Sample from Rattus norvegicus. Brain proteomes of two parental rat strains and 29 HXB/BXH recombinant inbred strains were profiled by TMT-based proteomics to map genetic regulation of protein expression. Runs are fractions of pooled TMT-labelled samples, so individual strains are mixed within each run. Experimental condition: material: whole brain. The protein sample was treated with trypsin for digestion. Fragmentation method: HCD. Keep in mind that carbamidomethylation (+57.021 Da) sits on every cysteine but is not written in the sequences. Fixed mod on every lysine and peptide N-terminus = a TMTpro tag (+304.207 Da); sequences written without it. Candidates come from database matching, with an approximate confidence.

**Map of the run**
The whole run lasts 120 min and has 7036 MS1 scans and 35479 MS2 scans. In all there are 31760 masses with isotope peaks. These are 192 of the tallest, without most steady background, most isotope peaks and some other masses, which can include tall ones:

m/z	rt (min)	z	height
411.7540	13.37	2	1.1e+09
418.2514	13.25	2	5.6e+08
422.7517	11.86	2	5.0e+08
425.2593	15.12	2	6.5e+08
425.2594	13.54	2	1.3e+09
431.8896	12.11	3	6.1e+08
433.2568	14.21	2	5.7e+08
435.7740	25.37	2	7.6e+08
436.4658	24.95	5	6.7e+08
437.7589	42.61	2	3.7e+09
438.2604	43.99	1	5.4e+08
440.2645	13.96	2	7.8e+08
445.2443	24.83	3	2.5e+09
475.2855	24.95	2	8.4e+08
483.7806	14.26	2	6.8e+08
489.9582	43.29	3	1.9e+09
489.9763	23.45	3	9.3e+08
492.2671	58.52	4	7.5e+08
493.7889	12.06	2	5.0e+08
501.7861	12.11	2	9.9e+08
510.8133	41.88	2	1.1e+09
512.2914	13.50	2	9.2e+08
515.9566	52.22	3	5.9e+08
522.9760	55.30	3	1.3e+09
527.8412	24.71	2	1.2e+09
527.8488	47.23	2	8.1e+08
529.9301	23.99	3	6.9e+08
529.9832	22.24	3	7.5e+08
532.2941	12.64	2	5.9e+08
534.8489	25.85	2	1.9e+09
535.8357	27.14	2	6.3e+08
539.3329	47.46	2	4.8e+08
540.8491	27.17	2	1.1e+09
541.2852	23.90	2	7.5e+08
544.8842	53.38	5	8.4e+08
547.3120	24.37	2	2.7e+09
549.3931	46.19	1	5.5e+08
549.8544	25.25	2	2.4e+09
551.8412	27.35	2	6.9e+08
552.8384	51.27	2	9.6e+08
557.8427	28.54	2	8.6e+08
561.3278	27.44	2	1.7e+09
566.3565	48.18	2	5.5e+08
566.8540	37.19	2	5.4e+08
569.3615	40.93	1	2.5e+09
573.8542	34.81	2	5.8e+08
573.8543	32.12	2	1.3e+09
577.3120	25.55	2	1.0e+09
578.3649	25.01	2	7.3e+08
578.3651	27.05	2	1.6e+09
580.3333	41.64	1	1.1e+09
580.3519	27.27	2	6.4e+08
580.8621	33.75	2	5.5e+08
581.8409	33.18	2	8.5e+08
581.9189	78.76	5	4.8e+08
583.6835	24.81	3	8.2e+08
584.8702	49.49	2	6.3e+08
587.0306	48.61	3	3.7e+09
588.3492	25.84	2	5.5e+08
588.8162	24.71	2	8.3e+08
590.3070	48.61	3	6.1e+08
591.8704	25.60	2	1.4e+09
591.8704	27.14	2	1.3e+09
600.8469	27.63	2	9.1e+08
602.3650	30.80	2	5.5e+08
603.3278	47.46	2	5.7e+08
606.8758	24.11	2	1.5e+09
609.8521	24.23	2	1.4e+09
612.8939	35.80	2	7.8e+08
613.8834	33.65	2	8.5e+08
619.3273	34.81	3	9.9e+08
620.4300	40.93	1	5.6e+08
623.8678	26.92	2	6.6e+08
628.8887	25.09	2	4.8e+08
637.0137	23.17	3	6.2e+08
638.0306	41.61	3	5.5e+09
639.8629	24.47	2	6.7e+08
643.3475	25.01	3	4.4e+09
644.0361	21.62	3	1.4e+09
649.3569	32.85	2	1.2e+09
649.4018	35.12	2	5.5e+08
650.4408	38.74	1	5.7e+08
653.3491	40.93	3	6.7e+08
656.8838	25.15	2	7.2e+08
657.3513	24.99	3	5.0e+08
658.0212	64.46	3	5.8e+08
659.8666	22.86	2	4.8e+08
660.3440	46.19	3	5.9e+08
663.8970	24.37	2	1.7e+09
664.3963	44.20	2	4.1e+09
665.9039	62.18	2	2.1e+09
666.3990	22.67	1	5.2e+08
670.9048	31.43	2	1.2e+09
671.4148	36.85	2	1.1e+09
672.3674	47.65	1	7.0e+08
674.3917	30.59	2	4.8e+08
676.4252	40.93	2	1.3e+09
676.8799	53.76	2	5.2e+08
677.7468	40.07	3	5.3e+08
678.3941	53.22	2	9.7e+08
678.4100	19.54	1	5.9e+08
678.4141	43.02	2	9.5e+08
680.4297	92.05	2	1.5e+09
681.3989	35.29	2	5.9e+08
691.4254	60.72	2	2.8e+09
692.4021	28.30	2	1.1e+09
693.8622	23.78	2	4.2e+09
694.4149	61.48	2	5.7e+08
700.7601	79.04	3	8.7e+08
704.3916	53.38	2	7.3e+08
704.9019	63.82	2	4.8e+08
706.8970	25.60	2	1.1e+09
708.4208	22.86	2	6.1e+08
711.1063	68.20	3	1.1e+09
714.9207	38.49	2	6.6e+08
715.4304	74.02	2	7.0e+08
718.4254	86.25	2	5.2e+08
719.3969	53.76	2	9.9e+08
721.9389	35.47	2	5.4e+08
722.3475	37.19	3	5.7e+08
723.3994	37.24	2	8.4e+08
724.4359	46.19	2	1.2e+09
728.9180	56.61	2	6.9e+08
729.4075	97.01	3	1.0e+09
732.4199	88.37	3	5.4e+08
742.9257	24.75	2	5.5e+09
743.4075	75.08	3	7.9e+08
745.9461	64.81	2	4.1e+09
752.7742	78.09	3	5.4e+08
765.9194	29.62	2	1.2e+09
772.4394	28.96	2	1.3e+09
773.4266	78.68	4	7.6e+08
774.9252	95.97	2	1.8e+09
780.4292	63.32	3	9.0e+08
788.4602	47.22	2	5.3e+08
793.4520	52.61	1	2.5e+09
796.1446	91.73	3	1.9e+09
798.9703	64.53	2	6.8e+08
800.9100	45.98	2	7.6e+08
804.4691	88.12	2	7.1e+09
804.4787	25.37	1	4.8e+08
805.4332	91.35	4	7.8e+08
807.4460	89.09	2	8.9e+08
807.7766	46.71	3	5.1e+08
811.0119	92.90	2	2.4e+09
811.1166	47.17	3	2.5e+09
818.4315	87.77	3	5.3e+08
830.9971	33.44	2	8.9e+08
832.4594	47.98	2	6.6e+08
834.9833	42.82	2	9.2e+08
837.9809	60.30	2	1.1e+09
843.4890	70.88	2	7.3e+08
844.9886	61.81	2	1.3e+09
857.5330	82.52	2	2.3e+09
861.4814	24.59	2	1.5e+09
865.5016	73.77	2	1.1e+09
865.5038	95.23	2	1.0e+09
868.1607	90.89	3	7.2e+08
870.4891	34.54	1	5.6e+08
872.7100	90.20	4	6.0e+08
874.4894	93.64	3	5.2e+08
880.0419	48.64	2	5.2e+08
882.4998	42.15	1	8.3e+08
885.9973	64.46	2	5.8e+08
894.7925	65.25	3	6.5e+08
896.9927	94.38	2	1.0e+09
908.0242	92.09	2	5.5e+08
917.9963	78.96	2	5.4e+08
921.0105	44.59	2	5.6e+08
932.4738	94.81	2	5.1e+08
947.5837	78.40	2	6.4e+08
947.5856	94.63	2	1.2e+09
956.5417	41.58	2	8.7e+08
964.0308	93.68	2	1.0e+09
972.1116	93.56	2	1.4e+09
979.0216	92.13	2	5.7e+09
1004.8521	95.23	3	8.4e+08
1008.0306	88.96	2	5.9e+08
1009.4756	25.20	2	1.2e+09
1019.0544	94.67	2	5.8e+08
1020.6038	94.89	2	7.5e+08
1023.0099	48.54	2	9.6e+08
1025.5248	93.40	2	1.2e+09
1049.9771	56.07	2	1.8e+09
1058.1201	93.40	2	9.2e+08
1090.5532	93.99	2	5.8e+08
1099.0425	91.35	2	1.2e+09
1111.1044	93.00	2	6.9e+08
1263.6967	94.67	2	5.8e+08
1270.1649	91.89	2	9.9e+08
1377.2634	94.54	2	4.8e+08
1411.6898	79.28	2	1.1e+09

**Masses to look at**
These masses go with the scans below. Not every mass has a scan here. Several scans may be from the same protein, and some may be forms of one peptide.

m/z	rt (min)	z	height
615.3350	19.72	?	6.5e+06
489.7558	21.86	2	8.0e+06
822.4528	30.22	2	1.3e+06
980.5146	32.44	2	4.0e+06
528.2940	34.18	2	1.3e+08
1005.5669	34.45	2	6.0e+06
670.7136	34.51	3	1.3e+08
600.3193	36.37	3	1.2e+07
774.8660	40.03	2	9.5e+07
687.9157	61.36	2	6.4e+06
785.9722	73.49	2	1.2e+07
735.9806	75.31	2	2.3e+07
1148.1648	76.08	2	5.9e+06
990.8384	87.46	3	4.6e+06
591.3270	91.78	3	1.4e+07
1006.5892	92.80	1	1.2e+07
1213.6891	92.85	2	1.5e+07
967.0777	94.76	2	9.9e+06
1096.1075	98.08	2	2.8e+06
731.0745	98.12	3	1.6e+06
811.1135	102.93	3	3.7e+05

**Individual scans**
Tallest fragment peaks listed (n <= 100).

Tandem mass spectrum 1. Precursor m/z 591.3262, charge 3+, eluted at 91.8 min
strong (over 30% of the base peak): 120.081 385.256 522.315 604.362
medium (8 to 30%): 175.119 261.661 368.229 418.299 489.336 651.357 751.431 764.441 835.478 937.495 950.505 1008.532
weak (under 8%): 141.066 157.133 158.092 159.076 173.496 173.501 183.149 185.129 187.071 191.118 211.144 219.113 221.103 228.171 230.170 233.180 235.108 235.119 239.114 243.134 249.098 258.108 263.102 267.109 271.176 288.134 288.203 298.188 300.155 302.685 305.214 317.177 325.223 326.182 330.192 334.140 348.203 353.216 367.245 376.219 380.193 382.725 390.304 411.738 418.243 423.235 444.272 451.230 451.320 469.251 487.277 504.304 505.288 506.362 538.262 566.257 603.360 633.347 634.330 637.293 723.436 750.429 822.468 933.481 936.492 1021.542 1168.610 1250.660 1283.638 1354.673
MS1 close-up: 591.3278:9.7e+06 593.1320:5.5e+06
Assigned peaks:
120.081  imm(F)
157.133  internal AL-28
158.092  y1-17
159.076  internal AD-28
175.119  y1
183.149  internal PL-28
185.129  internal AL
187.071  internal AD
191.118  internal FA-28
211.144  internal PL
219.113  internal FA
235.108  internal DF-28
235.119  internal HP
239.114  internal EH-28
243.134  internal LE
249.098  internal EH-18
258.108  internal ADA
261.661  y4^2
263.102  internal DF
267.109  internal EH
271.176  y2-17
288.203  y2
300.155  internal DAL
305.214  tag ion
317.177  y5-18^2
326.182  y5^2
334.140  internal ADF
348.203  internal HPL
367.245  y3-18
368.229  y3-17
380.193  internal LEH
382.725  y6^2
385.256  y3
390.304  a1
418.243  y7^2
418.299  b1
451.230  internal ALEH
489.336  b2
504.304  y4-18
505.288  y4-17
522.315  y4
604.362  b3
633.347  y5-18
634.330  y5-17
651.357  y5
723.436  a4
751.431  b4
764.441  y6
822.468  b5
835.478  y7
933.481  y8-17
937.495  b6
950.505  y8
1008.532  b7
1021.542  y9
1168.610  y10
1250.660  b9
1283.638  y11
1354.673  y12
Candidates, best first:
#1 LADFADALEHPLR (confidence 99%)
From: Sodium channel protein type 8 subunit alpha (Scn8a, O88420)

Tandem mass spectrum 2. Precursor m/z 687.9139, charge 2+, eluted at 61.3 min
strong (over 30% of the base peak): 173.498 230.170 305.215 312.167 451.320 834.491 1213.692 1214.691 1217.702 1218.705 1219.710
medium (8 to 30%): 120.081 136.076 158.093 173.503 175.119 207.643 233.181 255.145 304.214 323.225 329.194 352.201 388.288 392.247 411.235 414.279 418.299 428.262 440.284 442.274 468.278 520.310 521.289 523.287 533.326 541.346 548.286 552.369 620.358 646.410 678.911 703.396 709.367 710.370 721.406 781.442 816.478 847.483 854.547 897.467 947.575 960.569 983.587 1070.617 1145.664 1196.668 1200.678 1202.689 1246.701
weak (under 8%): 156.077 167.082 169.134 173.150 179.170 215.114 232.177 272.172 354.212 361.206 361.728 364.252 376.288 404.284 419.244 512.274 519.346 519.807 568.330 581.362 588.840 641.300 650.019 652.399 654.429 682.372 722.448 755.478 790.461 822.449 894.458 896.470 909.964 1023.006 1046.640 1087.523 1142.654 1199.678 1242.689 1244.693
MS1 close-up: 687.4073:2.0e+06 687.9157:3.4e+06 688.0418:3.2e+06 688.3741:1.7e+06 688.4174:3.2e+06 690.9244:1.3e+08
Assigned peaks:
158.093  y1-17
175.119  y1
255.145  y2-17
272.172  y2
305.215  tag ion
312.167  y3-17
329.194  y3
364.252  a1
392.247  b1
411.235  y4-17
428.262  y4
521.289  b2
541.346  y5
620.358  b3
654.429  y6
678.911  precursor-18^2
703.396  b4-18
721.406  b4
755.478  y7
816.478  b5-18
834.491  b5
854.547  y8
947.575  b6
983.587  y9
1046.640  b7
Candidates, best first:
#1 SEVTLLVGPR (confidence 99%)
From: FERM and PDZ domain-containing protein 4 (Frmpd4, A0A8I6ALA6)

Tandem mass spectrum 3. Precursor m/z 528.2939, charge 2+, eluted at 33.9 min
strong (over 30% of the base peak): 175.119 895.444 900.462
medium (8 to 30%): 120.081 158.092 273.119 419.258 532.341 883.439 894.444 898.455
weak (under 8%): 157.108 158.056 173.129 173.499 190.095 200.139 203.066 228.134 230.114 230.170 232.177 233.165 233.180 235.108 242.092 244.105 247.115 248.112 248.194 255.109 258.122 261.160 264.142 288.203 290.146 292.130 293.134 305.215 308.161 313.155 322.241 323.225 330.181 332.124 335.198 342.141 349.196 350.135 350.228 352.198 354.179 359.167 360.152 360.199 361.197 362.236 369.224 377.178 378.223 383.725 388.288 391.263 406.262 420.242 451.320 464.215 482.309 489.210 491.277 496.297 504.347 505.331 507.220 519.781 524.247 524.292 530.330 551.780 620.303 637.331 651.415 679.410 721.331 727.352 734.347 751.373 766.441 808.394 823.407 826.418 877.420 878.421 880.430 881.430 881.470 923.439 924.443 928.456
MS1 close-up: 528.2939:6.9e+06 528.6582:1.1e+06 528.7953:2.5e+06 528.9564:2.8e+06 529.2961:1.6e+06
Assigned peaks:
120.081  imm(F)
157.108  y1-18
158.092  y1-17
175.119  y1
203.066  internal SD
233.165  internal LF-28
235.108  internal FS
261.160  internal LF
273.119  y2-17
290.146  y2
305.215  tag ion
332.124  internal FSD-18
350.135  internal FSD
359.167  y3-18
360.152  y3-17
362.236  b1
377.178  y3
391.263  a2
419.258  b2
504.347  a3
507.220  y4-17
519.781  precursor-17^2
524.247  y4
532.341  b3
620.303  y5-17
637.331  y5
651.415  a4
679.410  b4
766.441  b5
881.470  b6
Candidates, best first:
#1 GGLFSDR (confidence 99%)
From: WASH complex subunit 2 (Washc2, Q80X08)

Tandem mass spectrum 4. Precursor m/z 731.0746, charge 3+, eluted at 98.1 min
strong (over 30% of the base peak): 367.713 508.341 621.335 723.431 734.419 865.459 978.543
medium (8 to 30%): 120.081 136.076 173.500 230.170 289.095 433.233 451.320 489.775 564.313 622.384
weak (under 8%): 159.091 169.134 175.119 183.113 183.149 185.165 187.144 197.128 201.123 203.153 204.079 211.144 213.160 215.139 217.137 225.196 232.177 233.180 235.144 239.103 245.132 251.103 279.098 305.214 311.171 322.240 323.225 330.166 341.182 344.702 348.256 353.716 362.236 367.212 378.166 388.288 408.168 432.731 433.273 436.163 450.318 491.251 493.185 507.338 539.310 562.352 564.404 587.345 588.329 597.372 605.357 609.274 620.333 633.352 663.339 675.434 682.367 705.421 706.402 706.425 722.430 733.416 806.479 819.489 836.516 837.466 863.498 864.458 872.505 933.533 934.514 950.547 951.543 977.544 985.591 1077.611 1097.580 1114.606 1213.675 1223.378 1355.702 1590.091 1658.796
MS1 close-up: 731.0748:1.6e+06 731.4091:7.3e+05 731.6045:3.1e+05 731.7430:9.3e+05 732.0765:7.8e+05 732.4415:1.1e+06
Assigned peaks:
136.076  imm(Y)
185.165  internal LV-28
187.144  internal IT-28
197.128  internal IT-18
213.160  internal LV
215.139  internal IT
217.137  internal IM-28
245.132  internal IM
251.103  internal YD-28
279.098  internal YD
305.214  tag ion
330.166  internal DIT
362.236  b1
378.166  internal VYD
433.273  b2
451.320  y1
491.251  internal LVYD
508.341  y2
564.313  b3
605.357  y3-17
621.335  b4
622.384  y3
705.421  y4-18
706.402  y4-17
706.425  a5
723.431  y4
734.419  b5
819.489  y5-17
836.516  y5
837.466  a6
865.459  b6
933.533  y6-18
934.514  y6-17
950.547  a7
951.543  y6
978.543  b7
1077.611  b8
1097.580  y7-17
1114.606  y7
1213.675  y8
1355.702  b10
Candidates, best first:
#1 GAMGIMLVYDITNGK (confidence 99%)
From: Ras-related protein Rab-10 (Rab10, P35281)

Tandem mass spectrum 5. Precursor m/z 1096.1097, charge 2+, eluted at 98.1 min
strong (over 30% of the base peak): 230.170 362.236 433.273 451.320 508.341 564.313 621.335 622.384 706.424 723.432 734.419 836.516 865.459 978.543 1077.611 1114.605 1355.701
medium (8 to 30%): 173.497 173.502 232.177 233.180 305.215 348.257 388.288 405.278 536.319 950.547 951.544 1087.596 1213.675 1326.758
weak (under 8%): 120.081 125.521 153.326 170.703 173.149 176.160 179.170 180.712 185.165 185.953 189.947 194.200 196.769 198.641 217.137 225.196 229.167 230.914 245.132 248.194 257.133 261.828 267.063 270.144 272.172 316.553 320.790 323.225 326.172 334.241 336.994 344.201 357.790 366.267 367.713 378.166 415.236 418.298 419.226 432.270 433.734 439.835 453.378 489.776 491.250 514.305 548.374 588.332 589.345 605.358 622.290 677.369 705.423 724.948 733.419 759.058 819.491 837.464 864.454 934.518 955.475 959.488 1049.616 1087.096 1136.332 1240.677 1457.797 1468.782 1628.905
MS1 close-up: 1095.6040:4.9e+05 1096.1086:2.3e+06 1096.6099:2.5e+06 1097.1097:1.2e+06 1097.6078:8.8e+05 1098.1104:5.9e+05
Same neutral mass as scan 4, in a different charge state and at about the same time. The peaks in common include that scan's y1, y2, y3, y4, y5, y6, y7 and y8.
Assigned peaks:
217.137  internal IM-28
245.132  internal IM
305.215  tag ion
334.241  a1
344.201  internal MLV
362.236  b1
378.166  internal VYD
405.278  a2
415.236  internal GIML
433.273  b2
451.320  y1
491.250  internal LVYD
508.341  y2
536.319  a3
564.313  b3
605.358  y3-17
621.335  b4
622.384  y3
705.423  y4-18
706.424  a5
723.432  y4
734.419  b5
819.491  y5-17
836.516  y5
837.464  a6
865.459  b6
934.518  y6-17
950.547  a7
951.544  y6
978.543  b7
1049.616  a8
1077.611  b8
1087.096  precursor-18^2
1087.596  precursor-17^2
1114.605  y7
1213.675  y8
1240.677  b9
1326.758  y9
1355.701  b10
1457.797  y10
1468.782  b11
Candidates, best first:
#1 GAMGIMLVYDITNGK (confidence 99%)
From: Ras-related protein Rab-10 (Rab10, P35281)

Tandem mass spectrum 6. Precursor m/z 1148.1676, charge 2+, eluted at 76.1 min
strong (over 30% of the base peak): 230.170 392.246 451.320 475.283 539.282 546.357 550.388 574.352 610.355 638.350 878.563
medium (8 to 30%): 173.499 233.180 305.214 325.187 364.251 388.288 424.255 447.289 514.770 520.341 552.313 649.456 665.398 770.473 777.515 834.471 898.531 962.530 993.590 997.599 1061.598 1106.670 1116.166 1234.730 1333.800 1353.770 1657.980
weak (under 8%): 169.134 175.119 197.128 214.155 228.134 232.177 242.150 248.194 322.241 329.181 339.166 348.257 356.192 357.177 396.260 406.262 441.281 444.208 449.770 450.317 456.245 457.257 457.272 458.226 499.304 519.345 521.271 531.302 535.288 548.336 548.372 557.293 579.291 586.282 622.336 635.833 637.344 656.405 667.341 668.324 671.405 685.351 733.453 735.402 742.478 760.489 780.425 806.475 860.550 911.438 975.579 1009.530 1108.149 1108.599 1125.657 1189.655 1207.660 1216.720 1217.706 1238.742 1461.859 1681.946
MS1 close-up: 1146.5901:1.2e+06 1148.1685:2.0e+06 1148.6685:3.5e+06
Assigned peaks:
169.134  internal VP-28
197.128  internal VP
214.155  internal QL-28
228.134  internal VQ
242.150  internal QL
305.214  tag ion
325.187  internal PVQ
329.181  internal TQV
356.192  internal QVQ
357.177  internal QLD
364.251  a1
392.246  b1
424.255  internal VPVQ
444.208  internal DTQV
451.320  y1
456.245  internal VQLD
458.226  internal QLDT
475.283  b2-64
521.271  b2-18
539.282  b2
550.388  y2
552.313  internal PVQVQ
574.352  b3-64
610.355  a3
638.350  b3
649.456  y3
665.398  internal PVQVQL
671.405  b4-64
735.402  b4
760.489  y4-17
770.473  b5-64
777.515  y4
806.475  a5
834.471  b5
860.550  y5-18
878.563  y5
898.531  b6-64
962.530  b6
975.579  y6-18
993.590  y6
997.599  b7-64
1061.598  b7
1106.670  y7
1116.166  precursor-64^2
1125.657  b8-64
1189.655  b8
1216.720  y8-18
1217.706  y8-17
1234.730  y8
1238.742  b9-64
1333.800  y9
1353.770  b10-64
1461.859  y10
1657.980  y12
1681.946  b13-64
Candidates, best first:
#1 SM(ox)VPVQVQLDTQVVK (confidence 99%)
From: Regulator of chromosome condensation 1 (Rcc1, A0A8I6AEW5)

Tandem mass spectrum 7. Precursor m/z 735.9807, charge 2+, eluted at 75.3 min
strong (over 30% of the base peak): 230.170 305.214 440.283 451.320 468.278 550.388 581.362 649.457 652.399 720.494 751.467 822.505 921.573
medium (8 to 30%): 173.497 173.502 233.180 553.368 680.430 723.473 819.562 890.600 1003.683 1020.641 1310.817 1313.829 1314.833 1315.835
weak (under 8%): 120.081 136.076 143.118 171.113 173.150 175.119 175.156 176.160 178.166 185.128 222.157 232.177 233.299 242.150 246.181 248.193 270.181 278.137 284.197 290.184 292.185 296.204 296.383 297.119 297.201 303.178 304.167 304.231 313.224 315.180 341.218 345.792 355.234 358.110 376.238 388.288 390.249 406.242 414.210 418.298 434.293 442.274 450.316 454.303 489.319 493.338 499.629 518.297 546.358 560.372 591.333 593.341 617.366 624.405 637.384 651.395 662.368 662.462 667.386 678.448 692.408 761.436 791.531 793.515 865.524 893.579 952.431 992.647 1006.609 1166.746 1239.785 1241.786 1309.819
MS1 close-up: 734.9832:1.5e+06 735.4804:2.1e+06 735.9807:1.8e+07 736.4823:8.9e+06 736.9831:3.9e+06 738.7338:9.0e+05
Assigned peaks:
136.076  imm(Y)
242.150  internal IQ
305.214  tag ion
341.218  internal VIQ
434.293  y1-17
440.283  a1
451.320  y1
454.303  internal IVIQ
468.278  b1
550.388  y2
553.368  a2
581.362  b2
678.448  y3
680.430  b3
791.531  y4
793.515  b4
890.600  y5
893.579  a5
921.573  b5
992.647  a6
1003.683  y6
1020.641  b6
Candidates, best first:
#1 YIVIQVK (confidence 99%)
From: Ral GTPase-activating protein subunit alpha-1 (Ralgapa1, O55007)

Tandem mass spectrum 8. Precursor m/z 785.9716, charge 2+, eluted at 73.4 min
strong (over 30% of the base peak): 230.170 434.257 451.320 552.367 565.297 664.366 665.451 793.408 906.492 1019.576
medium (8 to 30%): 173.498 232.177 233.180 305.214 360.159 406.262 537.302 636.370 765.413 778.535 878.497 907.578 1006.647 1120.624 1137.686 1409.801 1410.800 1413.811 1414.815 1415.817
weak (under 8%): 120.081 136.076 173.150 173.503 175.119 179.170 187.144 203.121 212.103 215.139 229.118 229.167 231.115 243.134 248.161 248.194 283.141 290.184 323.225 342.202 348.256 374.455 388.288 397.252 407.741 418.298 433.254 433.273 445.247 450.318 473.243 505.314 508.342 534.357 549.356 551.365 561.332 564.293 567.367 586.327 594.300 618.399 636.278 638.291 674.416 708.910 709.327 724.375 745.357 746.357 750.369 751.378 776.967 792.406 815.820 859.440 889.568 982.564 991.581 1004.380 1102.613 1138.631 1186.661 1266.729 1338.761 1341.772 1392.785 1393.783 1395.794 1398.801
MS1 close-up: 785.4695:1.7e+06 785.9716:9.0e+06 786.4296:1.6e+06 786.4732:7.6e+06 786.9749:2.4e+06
Assigned peaks:
187.144  internal IT-28
203.121  internal MV-28
215.139  internal IT
229.118  internal VE
231.115  internal MV
243.134  internal EI
305.214  tag ion
342.202  internal VEI
360.159  internal MVE
406.262  a1
434.257  b1
451.320  y1
473.243  internal MVEI
534.357  y2-18
537.302  a2
552.367  y2
565.297  b2
636.370  a3
664.366  b3
665.451  y3
765.413  a4
776.967  precursor-18^2
778.535  y4
793.408  b4
878.497  a5
889.568  y5-18
906.492  b5
907.578  y5
991.581  a6
1006.647  y6
1019.576  b6
1102.613  b7-18
1120.624  b7
1137.686  y7
Candidates, best first:
#1 EMVEIITK (confidence 99%)
From: Mitochondrial-processing peptidase subunit alpha (Pmpca, P20069)

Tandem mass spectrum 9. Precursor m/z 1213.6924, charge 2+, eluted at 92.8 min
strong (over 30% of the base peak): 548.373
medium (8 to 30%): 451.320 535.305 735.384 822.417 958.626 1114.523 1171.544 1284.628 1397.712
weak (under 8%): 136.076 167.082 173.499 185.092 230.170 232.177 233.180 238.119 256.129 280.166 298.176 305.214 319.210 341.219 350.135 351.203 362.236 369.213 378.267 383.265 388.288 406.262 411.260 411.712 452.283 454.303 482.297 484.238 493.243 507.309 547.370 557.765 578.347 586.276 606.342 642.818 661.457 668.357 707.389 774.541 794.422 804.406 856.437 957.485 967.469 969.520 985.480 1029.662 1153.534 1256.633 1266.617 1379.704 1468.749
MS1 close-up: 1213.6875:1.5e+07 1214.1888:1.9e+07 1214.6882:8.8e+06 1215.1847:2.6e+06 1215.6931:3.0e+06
Assigned peaks:
136.076  imm(Y)
167.082  internal PS-18
185.092  internal PS
238.119  internal APS-18
256.129  internal APS
280.166  internal PSL-18
298.176  internal PSL
305.214  tag ion
350.135  internal YEG
369.213  internal LAPS
378.267  a1
406.262  b1
411.260  internal PSLI
451.320  y1
507.309  a2
535.305  b2
548.373  y2
578.347  a3
606.342  b3
661.457  y3
707.389  a4
735.384  b4
774.541  y4
794.422  a5
804.406  b5-18
822.417  b5
957.485  a6
958.626  y6
967.469  b6-18
985.480  b6
1029.662  y7
1114.523  b7
1153.534  b8-18
1171.544  b8
1256.633  a9
1266.617  b9-18
1284.628  b9
1379.704  b10-18
1397.712  b10
1468.749  b11
Candidates, best first:
#1 TEAESYEGLLAPSLIPK (confidence 99%)
From: ATP-binding cassette sub-family C member 8 (Abcc8, Q09429)

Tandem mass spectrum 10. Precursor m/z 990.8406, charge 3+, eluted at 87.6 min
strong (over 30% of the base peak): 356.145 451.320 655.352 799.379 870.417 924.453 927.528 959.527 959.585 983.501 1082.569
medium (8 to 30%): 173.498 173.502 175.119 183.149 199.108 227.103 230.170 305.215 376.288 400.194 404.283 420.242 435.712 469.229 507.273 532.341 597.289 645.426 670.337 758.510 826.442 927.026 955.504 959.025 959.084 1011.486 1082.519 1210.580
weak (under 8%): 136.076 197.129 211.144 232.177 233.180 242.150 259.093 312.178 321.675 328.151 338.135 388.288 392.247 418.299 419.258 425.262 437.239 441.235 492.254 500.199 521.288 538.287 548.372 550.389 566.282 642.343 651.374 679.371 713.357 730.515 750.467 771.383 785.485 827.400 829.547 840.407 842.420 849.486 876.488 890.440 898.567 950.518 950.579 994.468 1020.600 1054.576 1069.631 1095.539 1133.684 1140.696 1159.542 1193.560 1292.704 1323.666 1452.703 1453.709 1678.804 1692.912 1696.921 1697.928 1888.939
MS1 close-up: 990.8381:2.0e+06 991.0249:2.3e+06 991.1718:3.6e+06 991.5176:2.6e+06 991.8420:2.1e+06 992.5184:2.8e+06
Assigned peaks:
136.076  imm(Y)
175.119  y1
183.149  internal PL-28
197.129  internal VP
199.108  internal PE-28
211.144  internal PL
227.103  internal PE
242.150  internal IQ
259.093  internal EE
305.215  tag ion
312.178  y2
338.135  internal PEE-18
356.145  internal PEE
392.247  a1
420.242  b1
425.262  y3
437.239  internal PLPE
469.229  internal LPEE
500.199  internal PGDTE
507.273  b2
566.282  internal PLPEE
597.289  internal PEEIQ
642.343  a3
655.352  y5
670.337  b3
679.371  internal PLPEEI
771.383  a4
799.379  b4
827.400  y7
842.420  a5
870.417  b5
924.453  y8
955.504  a6
983.501  b6
994.468  y9-17
1011.486  y9
1054.576  a7
1082.519  y10
1082.569  b7
1193.560  y11-17
1210.580  y11
1292.704  b9
1323.666  y12
1452.703  y13
1453.709  y13 isotope
1678.804  y15
1888.939  y17
Candidates, best first:
#1 DSYEALVPLPEEIQASPGDTEIHR (confidence 99%)
From: Rap guanine nucleotide exchange factor like 1 (Rapgefl1, A0A8J8XFA0)

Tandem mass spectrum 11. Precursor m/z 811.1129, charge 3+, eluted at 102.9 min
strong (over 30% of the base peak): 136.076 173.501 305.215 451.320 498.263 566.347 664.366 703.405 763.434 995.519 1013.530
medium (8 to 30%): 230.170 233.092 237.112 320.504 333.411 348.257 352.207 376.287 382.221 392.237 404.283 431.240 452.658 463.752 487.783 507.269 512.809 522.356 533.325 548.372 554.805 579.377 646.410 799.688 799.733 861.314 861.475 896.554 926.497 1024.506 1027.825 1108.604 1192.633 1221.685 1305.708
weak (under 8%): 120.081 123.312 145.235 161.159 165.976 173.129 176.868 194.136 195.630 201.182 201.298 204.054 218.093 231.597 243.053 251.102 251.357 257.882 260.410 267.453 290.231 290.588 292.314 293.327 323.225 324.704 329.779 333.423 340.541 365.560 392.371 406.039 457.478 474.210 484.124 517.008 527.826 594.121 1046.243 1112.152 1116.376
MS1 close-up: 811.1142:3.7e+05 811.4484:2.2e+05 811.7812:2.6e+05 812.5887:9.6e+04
Assigned peaks:
136.076  imm(Y)
233.092  internal YS-18
251.102  internal YS
305.215  tag ion
352.207  y3^2
376.287  a1
404.283  b1
431.240  y5^2
451.320  y1
487.783  y6^2
533.325  b2
566.347  y2
664.366  b3
703.405  y3
763.434  b4
861.475  y5
926.497  b5
995.519  b6-18
1013.530  b6
1108.604  b7-18
1192.633  y8
1221.685  b8-18
1305.708  y9
Candidates, best first:
#1 VEMVYSLLSMLGTHDK (confidence 99%)
From: Adenomatous polyposis coli protein (Apc, P70478)

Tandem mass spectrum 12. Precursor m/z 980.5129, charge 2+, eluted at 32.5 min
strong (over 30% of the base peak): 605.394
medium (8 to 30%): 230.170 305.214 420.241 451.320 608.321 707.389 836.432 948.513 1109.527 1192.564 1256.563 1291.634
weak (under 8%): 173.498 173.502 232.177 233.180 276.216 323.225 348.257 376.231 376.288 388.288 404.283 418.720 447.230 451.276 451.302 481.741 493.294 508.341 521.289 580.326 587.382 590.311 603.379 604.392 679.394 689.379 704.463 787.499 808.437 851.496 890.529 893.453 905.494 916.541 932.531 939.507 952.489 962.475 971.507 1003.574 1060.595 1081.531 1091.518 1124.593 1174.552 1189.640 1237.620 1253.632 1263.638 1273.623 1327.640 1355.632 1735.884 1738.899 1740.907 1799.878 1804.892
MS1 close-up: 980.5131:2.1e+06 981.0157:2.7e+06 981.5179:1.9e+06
Assigned peaks:
305.214  tag ion
420.241  b1
451.320  y1
493.294  a2
508.341  y2
521.289  b2
580.326  a3
587.382  y3-18
590.311  b3-18
605.394  y3
608.321  b3
679.394  a4
689.379  b4-18
704.463  y4
707.389  b4
787.499  y5-64
808.437  a5
836.432  b5
851.496  y5
893.453  b6
916.541  y6-64
948.513  precursor-64^2
962.475  b7-18
971.507  precursor-18^2
1003.574  y7-64
1060.595  y8-64
1081.531  a8
1091.518  b8-18
1109.527  b8
1124.593  y8
1189.640  y9-64
1192.564  b9-64
1253.632  y9
1256.563  b9
1291.634  b10-64
1327.640  a10
1355.632  b10
Candidates, best first:
#1 DTSVEGSEM(ox)VPGK (confidence 99%)
From: Regulator of chromosome condensation 1 (Rcc1, A0A8I6AEW5)

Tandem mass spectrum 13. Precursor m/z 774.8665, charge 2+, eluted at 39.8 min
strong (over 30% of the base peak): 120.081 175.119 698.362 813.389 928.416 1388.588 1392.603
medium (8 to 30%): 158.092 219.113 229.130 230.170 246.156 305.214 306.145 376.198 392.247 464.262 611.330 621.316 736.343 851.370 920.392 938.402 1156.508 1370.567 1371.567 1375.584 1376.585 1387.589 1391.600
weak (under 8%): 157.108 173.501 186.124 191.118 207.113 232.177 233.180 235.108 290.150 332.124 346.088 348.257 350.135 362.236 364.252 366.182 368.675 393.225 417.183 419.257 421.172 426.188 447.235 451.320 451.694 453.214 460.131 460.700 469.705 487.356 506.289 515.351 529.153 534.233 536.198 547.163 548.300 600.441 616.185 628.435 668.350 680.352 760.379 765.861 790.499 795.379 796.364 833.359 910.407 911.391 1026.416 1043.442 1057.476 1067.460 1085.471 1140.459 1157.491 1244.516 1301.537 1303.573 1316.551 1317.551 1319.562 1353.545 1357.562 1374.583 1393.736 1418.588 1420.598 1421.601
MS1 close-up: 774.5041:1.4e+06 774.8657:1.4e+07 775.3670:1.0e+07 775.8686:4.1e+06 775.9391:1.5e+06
Assigned peaks:
120.081  imm(F)
157.108  y1-18
158.092  y1-17
175.119  y1
191.118  internal FA-28
207.113  internal SF-28
219.113  internal FA
229.130  y2-17
235.108  internal SF
246.156  y2
290.150  internal AFA
305.214  tag ion
306.145  internal SFA
332.124  internal DSF-18
346.088  internal DDD
350.135  internal DSF
364.252  a1
366.182  internal FAF
376.198  y3-17
392.247  b1
393.225  y3
421.172  internal DSFA
447.235  y4-17
453.214  internal SFAF
460.131  internal NDDD
464.262  y4
506.289  b2
611.330  y5
621.316  b3
680.352  y6-18
698.362  y6
736.343  b4
765.861  precursor-18^2
795.379  y7-18
796.364  y7-17
813.389  y7
833.359  b5-18
851.370  b5
910.407  y8-18
911.391  y8-17
920.392  b6-18
928.416  y8
938.402  b6
1026.416  y9-17
1043.442  y9
1057.476  a7
1067.460  b7-18
1085.471  b7
1140.459  y10-17
1156.508  b8
1157.491  y10
1303.573  b9
Candidates, best first:
#1 SNDDDSFAFAR (confidence 99%)
From: Cystathionine beta-synthase (Cbs, P32232)

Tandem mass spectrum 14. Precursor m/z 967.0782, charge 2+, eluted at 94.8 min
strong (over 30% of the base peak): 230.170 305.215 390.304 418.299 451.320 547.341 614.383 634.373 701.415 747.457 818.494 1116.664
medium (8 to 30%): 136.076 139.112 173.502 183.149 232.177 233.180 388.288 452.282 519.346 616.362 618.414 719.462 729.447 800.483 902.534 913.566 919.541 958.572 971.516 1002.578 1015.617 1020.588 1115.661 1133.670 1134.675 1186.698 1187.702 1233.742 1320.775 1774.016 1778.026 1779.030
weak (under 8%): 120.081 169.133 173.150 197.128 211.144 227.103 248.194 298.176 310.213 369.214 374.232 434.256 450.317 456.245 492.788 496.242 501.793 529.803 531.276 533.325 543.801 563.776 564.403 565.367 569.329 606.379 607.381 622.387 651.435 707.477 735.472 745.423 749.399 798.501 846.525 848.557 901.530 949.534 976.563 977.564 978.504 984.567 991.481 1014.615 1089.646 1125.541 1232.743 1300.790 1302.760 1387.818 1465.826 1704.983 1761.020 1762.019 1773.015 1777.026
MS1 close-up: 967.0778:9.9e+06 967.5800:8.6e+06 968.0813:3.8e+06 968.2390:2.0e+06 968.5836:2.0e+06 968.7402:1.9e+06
Assigned peaks:
136.076  imm(Y)
305.215  tag ion
390.304  a1
418.299  b1
451.320  y1
519.346  a2
547.341  b2
606.379  a3
614.383  y2
616.362  b3-18
634.373  b3
701.415  y3
719.462  a4
729.447  b4-18
747.457  b4
800.483  y4
818.494  b5
901.530  b6-18
913.566  y5
919.541  b6
958.572  precursor-17^2
1002.578  b7-18
1014.615  y6
1020.588  b7
1115.661  y7
1133.670  b8
1186.698  y8
1232.743  b9
Candidates, best first:
#1 LESIATTLVSYK (confidence 99%)
From: Ankyrin repeat and FYVE domain containing 1 (Ankfy1, A0A8I5Y6Q8)

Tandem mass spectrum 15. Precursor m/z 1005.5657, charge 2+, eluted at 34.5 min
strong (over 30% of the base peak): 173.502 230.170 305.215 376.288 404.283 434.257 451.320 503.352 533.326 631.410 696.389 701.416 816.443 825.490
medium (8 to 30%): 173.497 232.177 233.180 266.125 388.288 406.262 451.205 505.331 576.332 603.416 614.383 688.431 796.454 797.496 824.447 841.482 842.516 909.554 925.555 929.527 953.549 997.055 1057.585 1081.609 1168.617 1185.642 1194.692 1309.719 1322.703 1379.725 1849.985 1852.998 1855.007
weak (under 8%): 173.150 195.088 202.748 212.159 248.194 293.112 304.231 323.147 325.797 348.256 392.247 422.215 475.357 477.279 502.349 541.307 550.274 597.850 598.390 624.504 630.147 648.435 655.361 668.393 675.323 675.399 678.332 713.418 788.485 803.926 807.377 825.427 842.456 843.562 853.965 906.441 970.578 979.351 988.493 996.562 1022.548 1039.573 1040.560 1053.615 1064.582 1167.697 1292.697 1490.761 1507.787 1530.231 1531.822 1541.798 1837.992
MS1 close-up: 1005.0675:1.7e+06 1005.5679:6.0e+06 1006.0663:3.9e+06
Assigned peaks:
195.088  internal GH
266.125  internal HQ
305.215  tag ion
323.147  internal QGH
376.288  a1
404.283  b1
422.215  internal VQGH
451.205  internal QGHQ
451.320  y1
475.357  a2
477.279  b6^2
503.352  b2
541.307  b7^2
597.850  b8^2
603.416  a3
614.383  y2
631.410  b3
655.361  b9^2
688.431  b4
701.416  y3
797.496  a5
803.926  y11^2
816.443  y4
825.490  b5
925.555  a6
929.527  y5
953.549  b6
996.562  precursor-18^2
997.055  precursor-17^2
1039.573  y6-18
1040.560  y6-17
1053.615  a7
1057.585  y6
1064.582  b7-17
1081.609  b7
1168.617  y7-17
1185.642  y7
1194.692  b8
1292.697  b9-17
1309.719  b9
1322.703  y8
1379.725  y9
1490.761  y10-17
1507.787  y10
1541.798  b11-18
Candidates, best first:
#1 VVQGHQQLDSYK (confidence 99%)
From: Ubiquitin-like modifier-activating enzyme 1 (Uba1, Q5U300)

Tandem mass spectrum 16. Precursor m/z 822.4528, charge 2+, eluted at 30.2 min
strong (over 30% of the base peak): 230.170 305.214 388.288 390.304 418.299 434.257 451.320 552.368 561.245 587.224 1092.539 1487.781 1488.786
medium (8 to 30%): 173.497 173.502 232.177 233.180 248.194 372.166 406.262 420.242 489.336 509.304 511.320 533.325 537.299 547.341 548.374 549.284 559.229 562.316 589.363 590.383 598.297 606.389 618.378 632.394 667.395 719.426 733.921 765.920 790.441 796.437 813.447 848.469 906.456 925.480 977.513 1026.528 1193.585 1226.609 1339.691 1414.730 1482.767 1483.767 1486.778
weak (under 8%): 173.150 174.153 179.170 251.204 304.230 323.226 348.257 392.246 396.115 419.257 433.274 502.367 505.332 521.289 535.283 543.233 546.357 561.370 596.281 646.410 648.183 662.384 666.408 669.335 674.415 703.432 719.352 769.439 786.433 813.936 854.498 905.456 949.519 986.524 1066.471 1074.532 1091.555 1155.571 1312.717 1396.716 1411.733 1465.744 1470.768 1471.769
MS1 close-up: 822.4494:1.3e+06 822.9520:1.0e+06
Assigned peaks:
305.214  tag ion
390.304  a1
418.299  b1
451.320  y1
489.336  b2
552.368  y2
590.383  a3
618.378  b3
667.395  y3
719.426  b4
796.437  y4
813.447  precursor-18^2
813.936  precursor-17^2
848.469  b5
925.480  y5
949.519  a6
977.513  b6
1026.528  y6
1074.532  b7-18
1092.539  b7
1155.571  y7
1193.585  b8
1226.609  y8
Candidates, best first:
#1 IAETEEDTK (confidence 99%)
From: FERM and PDZ domain-containing protein 4 (Frmpd4, A0A8I6ALA6)

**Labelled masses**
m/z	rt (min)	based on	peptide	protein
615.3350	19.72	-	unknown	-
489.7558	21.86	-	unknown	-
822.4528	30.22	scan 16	IAETEEDTK	Frmpd4
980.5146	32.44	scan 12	DTSVEGSEM(ox)VPGK	Rcc1
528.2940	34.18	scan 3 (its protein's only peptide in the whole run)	GGLFSDR	Washc2 (rests on one peptide)
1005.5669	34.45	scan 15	VVQGHQQLDSYK	Uba1
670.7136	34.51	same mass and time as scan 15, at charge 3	VVQGHQQLDSYK	Uba1
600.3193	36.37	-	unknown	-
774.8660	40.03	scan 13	SNDDDSFAFAR	Cbs
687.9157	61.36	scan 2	SEVTLLVGPR	Frmpd4
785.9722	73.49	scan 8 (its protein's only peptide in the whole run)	EMVEIITK	Pmpca (rests on one peptide)
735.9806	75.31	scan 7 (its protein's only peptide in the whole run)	YIVIQVK	Ralgapa1 (rests on one peptide)
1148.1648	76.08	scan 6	SM(ox)VPVQVQLDTQVVK	Rcc1
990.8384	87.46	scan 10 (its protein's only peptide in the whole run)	DSYEALVPLPEEIQASPGDTEIHR	Rapgefl1 (rests on one peptide)
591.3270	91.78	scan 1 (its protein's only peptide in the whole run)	LADFADALEHPLR	Scn8a (rests on one peptide)
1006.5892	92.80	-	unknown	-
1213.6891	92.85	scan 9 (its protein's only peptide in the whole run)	TEAESYEGLLAPSLIPK	Abcc8 (rests on one peptide)
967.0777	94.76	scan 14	LESIATTLVSYK	Ankfy1
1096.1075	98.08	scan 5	GAMGIMLVYDITNGK	Rab10
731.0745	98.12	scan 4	GAMGIMLVYDITNGK	Rab10
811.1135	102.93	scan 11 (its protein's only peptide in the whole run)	VEMVYSLLSMLGTHDK	Apc (rests on one peptide)

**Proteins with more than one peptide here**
- Scans 2 and 16: 2 peptides of FERM and PDZ domain-containing protein 4 (Frmpd4, A0A8I6ALA6). These scans cover residues 435-444 and 1052-1060 of its 1759 residues.
- Scans 6 and 12: 2 peptides of Regulator of chromosome condensation 1 (Rcc1, A0A8I6AEW5). These scans cover residues 183-195 and 243-257 of its 502 residues.